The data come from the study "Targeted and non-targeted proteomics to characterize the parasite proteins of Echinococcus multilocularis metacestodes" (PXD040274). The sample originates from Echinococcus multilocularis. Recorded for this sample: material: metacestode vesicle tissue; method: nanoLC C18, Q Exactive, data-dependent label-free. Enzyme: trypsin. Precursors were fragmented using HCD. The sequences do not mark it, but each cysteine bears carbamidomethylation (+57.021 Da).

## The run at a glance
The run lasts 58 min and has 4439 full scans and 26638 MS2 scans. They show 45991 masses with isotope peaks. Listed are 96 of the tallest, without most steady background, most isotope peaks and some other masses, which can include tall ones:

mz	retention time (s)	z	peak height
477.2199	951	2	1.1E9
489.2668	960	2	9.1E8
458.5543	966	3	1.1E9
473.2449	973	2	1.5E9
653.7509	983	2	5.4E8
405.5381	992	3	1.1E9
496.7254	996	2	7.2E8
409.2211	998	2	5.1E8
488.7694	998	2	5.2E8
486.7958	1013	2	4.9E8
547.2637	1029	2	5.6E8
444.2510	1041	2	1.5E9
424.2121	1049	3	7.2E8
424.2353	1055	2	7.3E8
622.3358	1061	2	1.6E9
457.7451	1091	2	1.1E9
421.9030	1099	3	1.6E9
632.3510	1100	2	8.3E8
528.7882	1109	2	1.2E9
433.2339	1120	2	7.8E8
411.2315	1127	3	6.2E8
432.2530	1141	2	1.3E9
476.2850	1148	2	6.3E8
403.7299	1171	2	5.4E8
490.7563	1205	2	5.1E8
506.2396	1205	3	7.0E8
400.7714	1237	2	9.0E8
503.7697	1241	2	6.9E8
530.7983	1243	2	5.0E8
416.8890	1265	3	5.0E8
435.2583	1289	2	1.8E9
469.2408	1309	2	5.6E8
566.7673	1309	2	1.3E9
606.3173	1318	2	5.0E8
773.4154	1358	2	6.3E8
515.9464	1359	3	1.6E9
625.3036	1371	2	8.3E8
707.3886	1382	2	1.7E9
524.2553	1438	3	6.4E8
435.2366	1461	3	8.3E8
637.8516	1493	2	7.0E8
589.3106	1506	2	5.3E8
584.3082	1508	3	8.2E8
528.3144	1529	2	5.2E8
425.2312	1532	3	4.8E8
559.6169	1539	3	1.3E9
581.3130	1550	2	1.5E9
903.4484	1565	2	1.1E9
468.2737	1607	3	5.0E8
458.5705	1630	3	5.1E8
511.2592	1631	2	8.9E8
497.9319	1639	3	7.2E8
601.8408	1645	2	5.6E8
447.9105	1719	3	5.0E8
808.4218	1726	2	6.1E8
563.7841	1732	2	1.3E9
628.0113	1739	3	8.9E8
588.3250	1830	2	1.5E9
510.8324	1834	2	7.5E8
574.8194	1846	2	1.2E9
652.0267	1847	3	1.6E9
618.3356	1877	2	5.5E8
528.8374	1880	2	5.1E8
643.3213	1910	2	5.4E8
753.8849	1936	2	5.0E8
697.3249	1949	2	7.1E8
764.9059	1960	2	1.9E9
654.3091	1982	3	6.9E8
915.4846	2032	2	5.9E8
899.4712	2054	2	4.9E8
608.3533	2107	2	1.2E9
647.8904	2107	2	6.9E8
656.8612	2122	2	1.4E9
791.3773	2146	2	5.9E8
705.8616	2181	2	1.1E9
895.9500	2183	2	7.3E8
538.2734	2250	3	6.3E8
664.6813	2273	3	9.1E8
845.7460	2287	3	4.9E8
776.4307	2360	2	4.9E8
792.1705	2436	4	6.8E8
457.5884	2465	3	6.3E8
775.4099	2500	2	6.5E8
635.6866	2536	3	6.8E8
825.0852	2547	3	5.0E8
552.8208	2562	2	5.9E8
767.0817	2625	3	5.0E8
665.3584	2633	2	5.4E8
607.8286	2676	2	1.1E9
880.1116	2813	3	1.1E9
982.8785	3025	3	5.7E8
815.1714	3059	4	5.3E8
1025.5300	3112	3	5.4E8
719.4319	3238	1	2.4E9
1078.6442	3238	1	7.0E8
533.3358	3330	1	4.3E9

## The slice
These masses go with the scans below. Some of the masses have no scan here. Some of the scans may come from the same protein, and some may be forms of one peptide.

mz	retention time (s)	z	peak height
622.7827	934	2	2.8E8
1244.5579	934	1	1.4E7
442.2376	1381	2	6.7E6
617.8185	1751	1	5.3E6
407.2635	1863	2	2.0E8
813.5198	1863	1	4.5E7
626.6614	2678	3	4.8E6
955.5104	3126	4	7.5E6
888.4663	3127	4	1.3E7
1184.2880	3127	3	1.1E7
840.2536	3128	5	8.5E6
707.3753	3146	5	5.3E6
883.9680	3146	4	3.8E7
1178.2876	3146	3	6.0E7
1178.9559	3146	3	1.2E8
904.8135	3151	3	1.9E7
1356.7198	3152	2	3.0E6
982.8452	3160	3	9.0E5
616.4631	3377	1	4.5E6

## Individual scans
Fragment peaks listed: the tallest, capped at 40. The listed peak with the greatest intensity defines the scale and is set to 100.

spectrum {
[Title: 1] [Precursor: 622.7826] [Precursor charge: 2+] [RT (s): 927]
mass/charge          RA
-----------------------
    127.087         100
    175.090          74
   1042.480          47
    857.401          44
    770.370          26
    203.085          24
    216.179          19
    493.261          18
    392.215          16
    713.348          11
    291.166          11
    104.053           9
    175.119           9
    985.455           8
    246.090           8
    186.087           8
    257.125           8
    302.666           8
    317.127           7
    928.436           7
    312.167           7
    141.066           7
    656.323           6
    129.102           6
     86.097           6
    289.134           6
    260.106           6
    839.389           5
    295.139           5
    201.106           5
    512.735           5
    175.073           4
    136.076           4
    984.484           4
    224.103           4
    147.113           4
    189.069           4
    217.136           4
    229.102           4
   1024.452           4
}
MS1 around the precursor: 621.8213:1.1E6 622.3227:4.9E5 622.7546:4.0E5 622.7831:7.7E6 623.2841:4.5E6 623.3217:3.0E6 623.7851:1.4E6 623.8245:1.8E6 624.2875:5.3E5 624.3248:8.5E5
Suggested sequence: AMGGASGGYTTGSK - 0.99
Explained peaks: 104.053 Imm-M | 129.102 y1-H2O | 136.076 Imm-Y | 147.113 y1 | 175.090 a2 | 186.087 int(GGA) | 189.069 int(MG) | 203.085 b2 | 246.090 int(MGG) | 260.106 b3 | 289.134 a4 | 291.166 y3 | 317.127 b4 | 392.215 y4 | 493.261 y5 | 512.735 y12-H2O++ | 656.323 y6 | 713.348 y7 | 770.370 y8 | 839.389 y9-H2O | 857.401 y9 | 928.436 y10 | 985.455 y11 | 1042.480 y12

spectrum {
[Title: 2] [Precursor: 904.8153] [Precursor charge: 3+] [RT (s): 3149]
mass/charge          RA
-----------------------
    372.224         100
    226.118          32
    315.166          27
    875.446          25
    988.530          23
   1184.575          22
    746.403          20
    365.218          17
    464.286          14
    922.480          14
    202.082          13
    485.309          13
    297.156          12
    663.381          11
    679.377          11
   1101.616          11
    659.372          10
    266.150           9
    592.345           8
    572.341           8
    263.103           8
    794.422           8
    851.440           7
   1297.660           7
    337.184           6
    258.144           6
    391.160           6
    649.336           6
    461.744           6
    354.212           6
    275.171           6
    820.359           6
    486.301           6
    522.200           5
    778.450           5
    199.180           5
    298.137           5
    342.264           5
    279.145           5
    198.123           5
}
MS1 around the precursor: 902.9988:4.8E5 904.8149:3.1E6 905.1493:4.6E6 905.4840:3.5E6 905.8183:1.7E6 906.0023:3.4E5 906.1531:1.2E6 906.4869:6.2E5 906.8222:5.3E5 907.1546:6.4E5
Suggested sequence: NSLPPAVVGAAMGAFDLLIESSSLPQK - 0.99
Explained peaks: 198.123 int(PQ-CO) | 202.082 b2 | 226.118 int(PQ) | 258.144 y2-NH3 | 263.103 int(FD) | 266.150 int(PPA) | 275.171 y2 | 297.156 b3-H2O | 298.137 b3-NH3 | 315.166 b3 | 354.212 y3-H2O | 365.218 int(PPAV) | 372.224 y3 | 391.160 int(GAFD) | 464.286 int(PPAVV) | 485.309 y4 | 572.341 y5 | 659.372 y6 | 679.377 b7 | 746.403 y7 | 778.450 b8 | 794.422 y15-NH3++ | 875.446 y8 | 988.530 y9 | 1101.616 y10

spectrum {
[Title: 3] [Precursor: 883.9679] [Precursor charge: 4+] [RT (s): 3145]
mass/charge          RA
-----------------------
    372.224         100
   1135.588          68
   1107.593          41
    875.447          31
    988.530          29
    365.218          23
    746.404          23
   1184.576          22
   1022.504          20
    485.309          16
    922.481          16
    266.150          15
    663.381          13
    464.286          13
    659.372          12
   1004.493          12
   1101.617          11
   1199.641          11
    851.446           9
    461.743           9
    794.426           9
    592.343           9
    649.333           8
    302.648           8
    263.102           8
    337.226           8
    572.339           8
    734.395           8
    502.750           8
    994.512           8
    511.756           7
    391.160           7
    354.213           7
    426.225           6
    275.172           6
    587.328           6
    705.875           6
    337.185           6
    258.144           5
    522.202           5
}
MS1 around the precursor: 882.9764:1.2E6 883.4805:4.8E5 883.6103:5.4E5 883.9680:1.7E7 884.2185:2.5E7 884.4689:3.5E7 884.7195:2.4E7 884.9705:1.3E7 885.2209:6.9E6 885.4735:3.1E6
Relative to scan 2, this peptide measures about 820.42 Da heavier. The peaks in common include scan 2's y3, y4, y5, y6, y7, y8, y9 and y10. Shifted by that mass: scan 2's b2 to 1022.504 (b9 here), b3 to 1135.588 (b10 here).
Suggested sequence: GRPYLFSNSLPPAVVGAAMGAFDLLIESSSLPQK - 0.90
Explained peaks: 258.144 y2-NH3 | 263.102 int(FD) | 266.150 int(PPA) | 275.172 y2 | 354.213 y3-H2O | 365.218 int(PPAV) | 372.224 y3 | 391.160 int(GAFD) | 464.286 int(PPAVV) | 485.309 y4 | 502.750 b9-H2O++ | 511.756 b9++ | 572.339 y5 | 587.328 b5 | 659.372 y6 | 734.395 b6 | 746.404 y7 | 875.447 y8 | 988.530 y9 | 994.512 a9 | 1004.493 b9-H2O | 1022.504 b9 | 1101.617 y10 | 1107.593 a10 | 1135.588 b10 | 1199.641 y24++

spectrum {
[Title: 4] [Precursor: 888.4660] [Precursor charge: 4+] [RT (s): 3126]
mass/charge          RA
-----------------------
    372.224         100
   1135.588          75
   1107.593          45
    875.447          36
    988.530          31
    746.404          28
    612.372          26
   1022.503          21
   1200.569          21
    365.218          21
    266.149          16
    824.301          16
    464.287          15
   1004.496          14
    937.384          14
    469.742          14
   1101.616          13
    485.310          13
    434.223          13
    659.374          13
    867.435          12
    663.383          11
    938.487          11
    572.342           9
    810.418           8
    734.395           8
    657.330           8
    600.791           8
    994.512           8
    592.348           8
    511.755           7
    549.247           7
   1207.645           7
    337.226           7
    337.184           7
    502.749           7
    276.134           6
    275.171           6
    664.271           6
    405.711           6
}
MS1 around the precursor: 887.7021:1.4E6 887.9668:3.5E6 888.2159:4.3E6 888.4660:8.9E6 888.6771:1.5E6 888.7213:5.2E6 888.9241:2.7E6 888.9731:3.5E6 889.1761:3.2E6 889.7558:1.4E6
Suggested sequence: GRPYLFSNSLPPAVVGAAM[+15.9949]GAFDLLIESSSLPQK via the M+2 peak - 0.90
Explained peaks: 266.149 int(PPA) | 275.171 y2 | 276.134 int(GAF) | 365.218 int(PPAV) | 372.224 y3 | 464.287 int(PPAVV) | 485.310 y4 | 502.749 b9-H2O++ | 511.755 b9++ | 572.342 y5 | 659.374 y6 | 734.395 b6 | 746.404 y7 | 810.418 y31++++ | 867.435 y16-H2O++ | 875.447 y8 | 938.487 y18-H2O++ | 988.530 y9 | 994.512 a9 | 1004.496 b9-H2O | 1022.503 b9 | 1101.616 y10 | 1107.593 a10 | 1135.588 b10 | 1207.645 y24++

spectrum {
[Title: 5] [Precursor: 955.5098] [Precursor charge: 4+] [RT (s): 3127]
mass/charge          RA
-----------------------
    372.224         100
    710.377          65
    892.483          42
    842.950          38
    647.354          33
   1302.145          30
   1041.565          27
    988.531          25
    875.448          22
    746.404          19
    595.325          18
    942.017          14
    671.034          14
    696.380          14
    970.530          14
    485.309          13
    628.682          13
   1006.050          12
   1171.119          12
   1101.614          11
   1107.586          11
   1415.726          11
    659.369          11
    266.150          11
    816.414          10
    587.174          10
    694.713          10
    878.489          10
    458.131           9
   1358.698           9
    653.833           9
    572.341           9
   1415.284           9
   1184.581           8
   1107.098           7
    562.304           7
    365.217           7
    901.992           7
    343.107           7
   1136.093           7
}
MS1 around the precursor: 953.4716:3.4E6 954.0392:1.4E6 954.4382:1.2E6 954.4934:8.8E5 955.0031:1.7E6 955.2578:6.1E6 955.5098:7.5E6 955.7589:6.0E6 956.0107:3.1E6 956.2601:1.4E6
Suggested sequence: QRGRPYLFSNSLPPAVVGAAMGAFDLLIESSSLPQK via the M+2 peak - 0.99
Explained peaks: 266.150 int(PPA) | 365.217 int(PPAV) | 372.224 y3 | 485.309 y4 | 562.304 b15+++ | 572.341 y5 | 595.325 b16+++ | 647.354 b18+++ | 653.833 b11++ | 659.369 y6 | 671.034 b19+++ | 694.713 b20+++ | 710.377 b12++ | 746.404 y7 | 842.950 b15++ | 875.448 y8 | 892.483 b16++ | 942.017 b17++ | 970.530 b18++ | 988.531 y9 | 1006.050 b19++ | 1041.565 b20++ | 1101.614 y10 | 1171.119 b23++ | 1358.698 b26++

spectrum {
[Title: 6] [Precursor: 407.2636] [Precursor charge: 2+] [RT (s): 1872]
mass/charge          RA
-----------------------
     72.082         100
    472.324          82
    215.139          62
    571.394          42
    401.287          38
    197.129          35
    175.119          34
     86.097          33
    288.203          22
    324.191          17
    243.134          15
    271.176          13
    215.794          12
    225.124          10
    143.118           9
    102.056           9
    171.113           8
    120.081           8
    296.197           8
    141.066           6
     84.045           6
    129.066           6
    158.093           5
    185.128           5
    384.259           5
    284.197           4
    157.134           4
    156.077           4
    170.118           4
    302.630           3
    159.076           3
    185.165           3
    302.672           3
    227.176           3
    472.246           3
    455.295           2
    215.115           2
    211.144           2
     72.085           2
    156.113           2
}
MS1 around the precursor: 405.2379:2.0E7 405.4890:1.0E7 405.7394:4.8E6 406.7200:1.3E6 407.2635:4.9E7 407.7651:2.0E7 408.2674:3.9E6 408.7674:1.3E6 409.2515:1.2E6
Suggested sequence: ELVALLR - 0.99
Explained peaks: 72.082 Imm-V | 84.045 Imm-E-H2O | 86.097 Imm-L/I | 102.056 a1 | 143.118 int(VA-CO) | 157.134 int(AL-CO) | 158.093 y1-NH3 | 171.113 int(VA) | 175.119 y1 | 185.128 int(AL) | 215.139 a2 | 225.124 b2-H2O | 227.176 int(LL) | 243.134 b2 | 271.176 y2-NH3 | 284.197 int(LVA) | 288.203 y2 | 324.191 b3-H2O | 384.259 y3-NH3 | 401.287 y3 | 455.295 y4-NH3 | 472.324 y4 | 571.394 y5

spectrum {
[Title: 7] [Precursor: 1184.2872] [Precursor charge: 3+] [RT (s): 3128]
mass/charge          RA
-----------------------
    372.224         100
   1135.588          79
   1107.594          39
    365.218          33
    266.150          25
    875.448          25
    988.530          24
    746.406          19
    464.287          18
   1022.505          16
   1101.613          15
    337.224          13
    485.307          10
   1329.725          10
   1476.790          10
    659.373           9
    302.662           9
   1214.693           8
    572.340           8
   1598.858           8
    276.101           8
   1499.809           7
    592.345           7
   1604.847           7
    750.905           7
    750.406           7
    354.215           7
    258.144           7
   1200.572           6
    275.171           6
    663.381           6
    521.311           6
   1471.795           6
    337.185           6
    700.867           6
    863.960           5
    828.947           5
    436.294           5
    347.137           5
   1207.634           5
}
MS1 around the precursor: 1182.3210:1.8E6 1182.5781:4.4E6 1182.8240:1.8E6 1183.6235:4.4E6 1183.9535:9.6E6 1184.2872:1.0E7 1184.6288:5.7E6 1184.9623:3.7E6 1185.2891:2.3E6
Suggested sequence: GRPYLFSNSLPPAVVGAAM[+15.9949]GAFDLLIESSSLPQK via the M+2 peak - 0.99
Explained peaks: 258.144 y2-NH3 | 266.150 int(PPA) | 275.171 y2 | 276.101 int(AM[+15.9949]G) | 347.137 int(GAAM[+15.9949]) | 354.215 y3-H2O | 365.218 int(PPAV) | 372.224 y3 | 464.287 int(PPAVV) | 485.307 y4 | 521.311 int(PPAVVG) | 572.340 y5 | 659.373 y6 | 700.867 b13++ | 746.406 y7 | 750.406 b14++ | 750.905 b14++ 13C | 863.960 b17++ | 875.448 y8 | 988.530 y9 | 1022.505 b9 | 1101.613 y10 | 1107.594 a10 | 1135.588 b10 | 1207.634 y24++ | 1214.693 y11 | 1329.725 y12 | 1471.795 a14 | 1476.790 y13 | 1499.809 b14 | 1598.858 b15 | 1604.847 y15

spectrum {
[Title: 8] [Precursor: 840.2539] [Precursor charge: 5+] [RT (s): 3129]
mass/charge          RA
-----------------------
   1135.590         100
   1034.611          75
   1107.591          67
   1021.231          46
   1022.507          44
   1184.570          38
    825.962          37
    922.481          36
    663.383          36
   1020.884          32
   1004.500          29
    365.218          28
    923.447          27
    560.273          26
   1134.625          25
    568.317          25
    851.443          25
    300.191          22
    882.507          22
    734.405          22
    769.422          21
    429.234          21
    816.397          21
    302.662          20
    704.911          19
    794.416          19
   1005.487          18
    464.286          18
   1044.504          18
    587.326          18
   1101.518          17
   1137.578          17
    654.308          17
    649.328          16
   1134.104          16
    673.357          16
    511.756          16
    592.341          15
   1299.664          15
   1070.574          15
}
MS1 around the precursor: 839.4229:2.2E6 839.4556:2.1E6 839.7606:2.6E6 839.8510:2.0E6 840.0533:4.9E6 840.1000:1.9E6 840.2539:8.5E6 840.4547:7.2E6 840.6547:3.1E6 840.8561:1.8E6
Suggested sequence: GRPYLFSNSLPPAVVGAAMGAFDLLIESSSLPQKLHANVK via the M+2 peak - 0.90
Explained peaks: 365.218 int(PPAV) | 464.286 int(PPAVV) | 511.756 b9++ | 568.317 y5 | 587.326 b5 | 704.911 y13++ | 734.405 b6 | 769.422 y14++ | 825.962 y15++ | 882.507 y16++ | 1004.500 b9-H2O | 1005.487 b9-NH3 | 1020.884 y30+++ | 1022.507 b9 | 1034.611 y9 | 1107.591 a10 | 1134.104 y21++ | 1135.590 b10

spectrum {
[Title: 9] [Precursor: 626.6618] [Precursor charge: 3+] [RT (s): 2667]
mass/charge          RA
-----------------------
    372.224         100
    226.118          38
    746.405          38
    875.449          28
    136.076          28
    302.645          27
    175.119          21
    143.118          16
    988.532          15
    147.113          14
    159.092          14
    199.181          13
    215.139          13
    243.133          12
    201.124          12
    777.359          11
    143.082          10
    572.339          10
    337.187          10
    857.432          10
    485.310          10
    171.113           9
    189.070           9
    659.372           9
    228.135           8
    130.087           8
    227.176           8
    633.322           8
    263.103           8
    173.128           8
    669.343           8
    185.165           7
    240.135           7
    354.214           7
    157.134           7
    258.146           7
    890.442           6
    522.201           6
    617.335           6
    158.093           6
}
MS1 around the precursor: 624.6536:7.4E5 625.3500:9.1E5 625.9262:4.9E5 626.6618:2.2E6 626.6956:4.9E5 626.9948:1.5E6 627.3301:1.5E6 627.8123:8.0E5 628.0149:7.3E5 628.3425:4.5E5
Compared with scan 2, the neutral mass is about 834.46 Da lighter. Recurring here: scan 2's y3, y4, y5, y6, y7, y8 and y9.
Suggested sequence: AAMGAFDLLIESSSLPQK - 0.99
Explained peaks: 130.087 y1-NH3 | 143.082 b2 | 147.113 y1 | 173.128 int(SL-CO) | 189.070 int(MG) | 199.181 int(LL-CO) | 201.124 int(SL) | 215.139 int(IE-CO) | 226.118 int(PQ) | 227.176 int(LL) | 243.133 int(IE) | 258.146 y2-NH3 | 263.103 int(FD) | 354.214 y3-H2O | 372.224 y3 | 485.310 y4 | 572.339 y5 | 659.372 y6 | 746.405 y7 | 777.359 b8 | 857.432 y8-H2O | 875.449 y8 | 890.442 b9 | 988.532 y9

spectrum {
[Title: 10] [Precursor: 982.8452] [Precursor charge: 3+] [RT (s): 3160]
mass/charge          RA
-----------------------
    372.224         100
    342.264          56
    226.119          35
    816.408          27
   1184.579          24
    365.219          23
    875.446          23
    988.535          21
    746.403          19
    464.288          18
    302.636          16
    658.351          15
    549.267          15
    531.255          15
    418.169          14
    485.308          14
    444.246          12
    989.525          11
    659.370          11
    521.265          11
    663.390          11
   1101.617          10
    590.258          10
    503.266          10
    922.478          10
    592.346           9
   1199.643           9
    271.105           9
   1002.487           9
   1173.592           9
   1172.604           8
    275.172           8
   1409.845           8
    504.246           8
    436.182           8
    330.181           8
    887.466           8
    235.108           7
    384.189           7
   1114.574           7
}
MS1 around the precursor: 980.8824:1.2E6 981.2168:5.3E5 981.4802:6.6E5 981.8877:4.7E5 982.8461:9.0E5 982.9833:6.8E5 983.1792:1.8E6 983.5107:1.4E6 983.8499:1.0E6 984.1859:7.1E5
Relative to scan 2, this peptide measures about 234.09 Da heavier. Shared peaks include scan 2's y2, y3, y4, y6, y7, y8, y9 and y10. Moved by the same mass: scan 2's b2 to 436.182 (b4 here), b3 to 549.267 (b5 here).
Suggested sequence: FSNSLPPAVVGAAMGAFDLLIESSSLPQK - 0.90
Explained peaks: 226.119 int(PQ) | 235.108 b2 | 275.172 y2 | 365.219 int(PPAV) | 372.224 y3 | 418.169 b4-H2O | 436.182 b4 | 464.288 int(PPAVV) | 485.308 y4 | 531.255 b5-H2O | 549.267 b5 | 659.370 y6 | 746.403 y7 | 875.446 y8 | 988.535 y9 | 1101.617 y10 | 1199.643 y24++

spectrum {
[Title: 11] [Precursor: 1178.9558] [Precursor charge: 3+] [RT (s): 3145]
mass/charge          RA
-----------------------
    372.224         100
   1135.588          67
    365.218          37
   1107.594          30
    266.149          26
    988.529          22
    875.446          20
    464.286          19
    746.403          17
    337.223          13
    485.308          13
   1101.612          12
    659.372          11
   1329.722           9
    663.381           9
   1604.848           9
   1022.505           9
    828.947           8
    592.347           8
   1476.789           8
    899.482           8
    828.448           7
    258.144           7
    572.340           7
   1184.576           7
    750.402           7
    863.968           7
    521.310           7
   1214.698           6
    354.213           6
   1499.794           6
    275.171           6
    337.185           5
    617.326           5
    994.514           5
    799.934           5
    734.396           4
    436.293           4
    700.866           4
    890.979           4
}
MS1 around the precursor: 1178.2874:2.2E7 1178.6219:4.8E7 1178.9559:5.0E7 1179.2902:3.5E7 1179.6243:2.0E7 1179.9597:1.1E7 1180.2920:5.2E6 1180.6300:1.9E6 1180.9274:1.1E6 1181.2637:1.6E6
Suggested sequence: GRPYLFSNSLPPAVVGAAMGAFDLLIESSSLPQK via the M+2 peak - 0.99
Explained peaks: 258.144 y2-NH3 | 266.149 int(PPA) | 275.171 y2 | 354.213 y3-H2O | 365.218 int(PPAV) | 372.224 y3 | 464.286 int(PPAVV) | 485.308 y4 | 521.310 int(PPAVVG) | 572.340 y5 | 659.372 y6 | 700.866 b13++ | 734.396 b6 | 746.403 y7 | 750.402 b14++ | 799.934 b15++ | 828.448 b16++ | 828.947 b16++ 13C | 863.968 b17++ | 875.446 y8 | 890.979 b18-NH3++ | 899.482 b18++ | 988.529 y9 | 994.514 a9 | 1022.505 b9 | 1101.612 y10 | 1107.594 a10 | 1135.588 b10 | 1214.698 y11 | 1329.722 y12 | 1476.789 y13 | 1499.794 b14 | 1604.848 y15

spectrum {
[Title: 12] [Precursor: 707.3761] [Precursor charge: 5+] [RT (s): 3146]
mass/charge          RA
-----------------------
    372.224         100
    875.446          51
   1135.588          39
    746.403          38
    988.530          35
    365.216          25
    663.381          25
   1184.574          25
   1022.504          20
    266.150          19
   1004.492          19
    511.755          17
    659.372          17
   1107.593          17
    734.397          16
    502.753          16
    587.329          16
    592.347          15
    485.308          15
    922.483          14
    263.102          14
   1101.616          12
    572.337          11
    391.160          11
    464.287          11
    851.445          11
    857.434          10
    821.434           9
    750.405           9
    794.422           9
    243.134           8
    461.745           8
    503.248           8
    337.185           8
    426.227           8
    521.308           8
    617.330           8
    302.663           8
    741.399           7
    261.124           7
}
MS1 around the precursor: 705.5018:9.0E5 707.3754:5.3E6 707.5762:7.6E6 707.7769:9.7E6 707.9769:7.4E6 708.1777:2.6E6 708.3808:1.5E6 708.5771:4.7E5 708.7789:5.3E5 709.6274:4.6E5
The same neutral mass as scan 3, at another charge and at about the same time. The peaks in common include scan 3's y3, y4, y5, y6, y7, y8, y9 and y10.
Suggested sequence: GRPYLFSNSLPPAVVGAAMGAFDLLIESSSLPQK - 0.90
Explained peaks: 243.134 int(IE) | 261.124 int(PY) | 263.102 int(FD) | 266.150 int(PPA) | 365.216 int(PPAV) | 372.224 y3 | 391.160 int(GAFD) | 464.287 int(PPAVV) | 485.308 y4 | 502.753 b9-H2O++ | 511.755 b9++ | 521.308 int(PPAVVG) | 572.337 y5 | 587.329 b5 | 659.372 y6 | 734.397 b6 | 741.399 b14-H2O++ | 746.403 y7 | 750.405 b14++ | 794.422 y15-NH3++ | 821.434 b7 | 857.434 y8-H2O | 875.446 y8 | 988.530 y9 | 1004.492 b9-H2O | 1022.504 b9 | 1101.616 y10 | 1107.593 a10 | 1135.588 b10

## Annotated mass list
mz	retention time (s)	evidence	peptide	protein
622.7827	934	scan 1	AMGGASGGYTTGSK	2 amino 3 ketobutyrate coenzyme A ligase (A0A087VY86)
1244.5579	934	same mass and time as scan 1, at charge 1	AMGGASGGYTTGSK	2 amino 3 ketobutyrate coenzyme A ligase (A0A087VY86)
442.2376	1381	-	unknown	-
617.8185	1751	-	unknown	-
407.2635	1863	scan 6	ELVALLR	2 amino 3 ketobutyrate coenzyme A ligase (A0A087VY86)
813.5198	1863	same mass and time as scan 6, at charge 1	ELVALLR	2 amino 3 ketobutyrate coenzyme A ligase (A0A087VY86)
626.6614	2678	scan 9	AAMGAFDLLIESSSLPQK	2 amino 3 ketobutyrate coenzyme A ligase (A0A087VY86)
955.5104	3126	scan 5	QRGRPYLFSNSLPPAVVGAAMGAFDLLIESSSLPQK via the M+2 peak	2 amino 3 ketobutyrate coenzyme A ligase (A0A087VY86)
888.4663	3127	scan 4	GRPYLFSNSLPPAVVGAAM[+15.9949]GAFDLLIESSSLPQK via the M+2 peak	2 amino 3 ketobutyrate coenzyme A ligase (A0A087VY86)
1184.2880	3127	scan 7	GRPYLFSNSLPPAVVGAAM[+15.9949]GAFDLLIESSSLPQK via the M+2 peak	2 amino 3 ketobutyrate coenzyme A ligase (A0A087VY86)
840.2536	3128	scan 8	GRPYLFSNSLPPAVVGAAMGAFDLLIESSSLPQKLHANVK via the M+2 peak	2 amino 3 ketobutyrate coenzyme A ligase (A0A087VY86)
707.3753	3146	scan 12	GRPYLFSNSLPPAVVGAAMGAFDLLIESSSLPQK	2 amino 3 ketobutyrate coenzyme A ligase (A0A087VY86)
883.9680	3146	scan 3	GRPYLFSNSLPPAVVGAAMGAFDLLIESSSLPQK	2 amino 3 ketobutyrate coenzyme A ligase (A0A087VY86)
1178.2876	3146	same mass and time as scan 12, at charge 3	GRPYLFSNSLPPAVVGAAMGAFDLLIESSSLPQK	2 amino 3 ketobutyrate coenzyme A ligase (A0A087VY86)
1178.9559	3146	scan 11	GRPYLFSNSLPPAVVGAAMGAFDLLIESSSLPQK via the M+2 peak	2 amino 3 ketobutyrate coenzyme A ligase (A0A087VY86)
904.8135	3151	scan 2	NSLPPAVVGAAMGAFDLLIESSSLPQK	2 amino 3 ketobutyrate coenzyme A ligase (A0A087VY86)
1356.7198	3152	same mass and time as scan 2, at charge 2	NSLPPAVVGAAMGAFDLLIESSSLPQK	2 amino 3 ketobutyrate coenzyme A ligase (A0A087VY86)
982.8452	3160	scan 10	FSNSLPPAVVGAAMGAFDLLIESSSLPQK	2 amino 3 ketobutyrate coenzyme A ligase (A0A087VY86)
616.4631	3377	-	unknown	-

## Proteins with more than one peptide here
- Scans 1, 2, 3, 4, 5, 6, 7, 8, 9, 10, 11 and 12: 8 peptides of 2 amino 3 ketobutyrate coenzyme A ligase (EmuJ_000107200, A0A087VY86). These scans cover residues 267-329 of its 421 residues.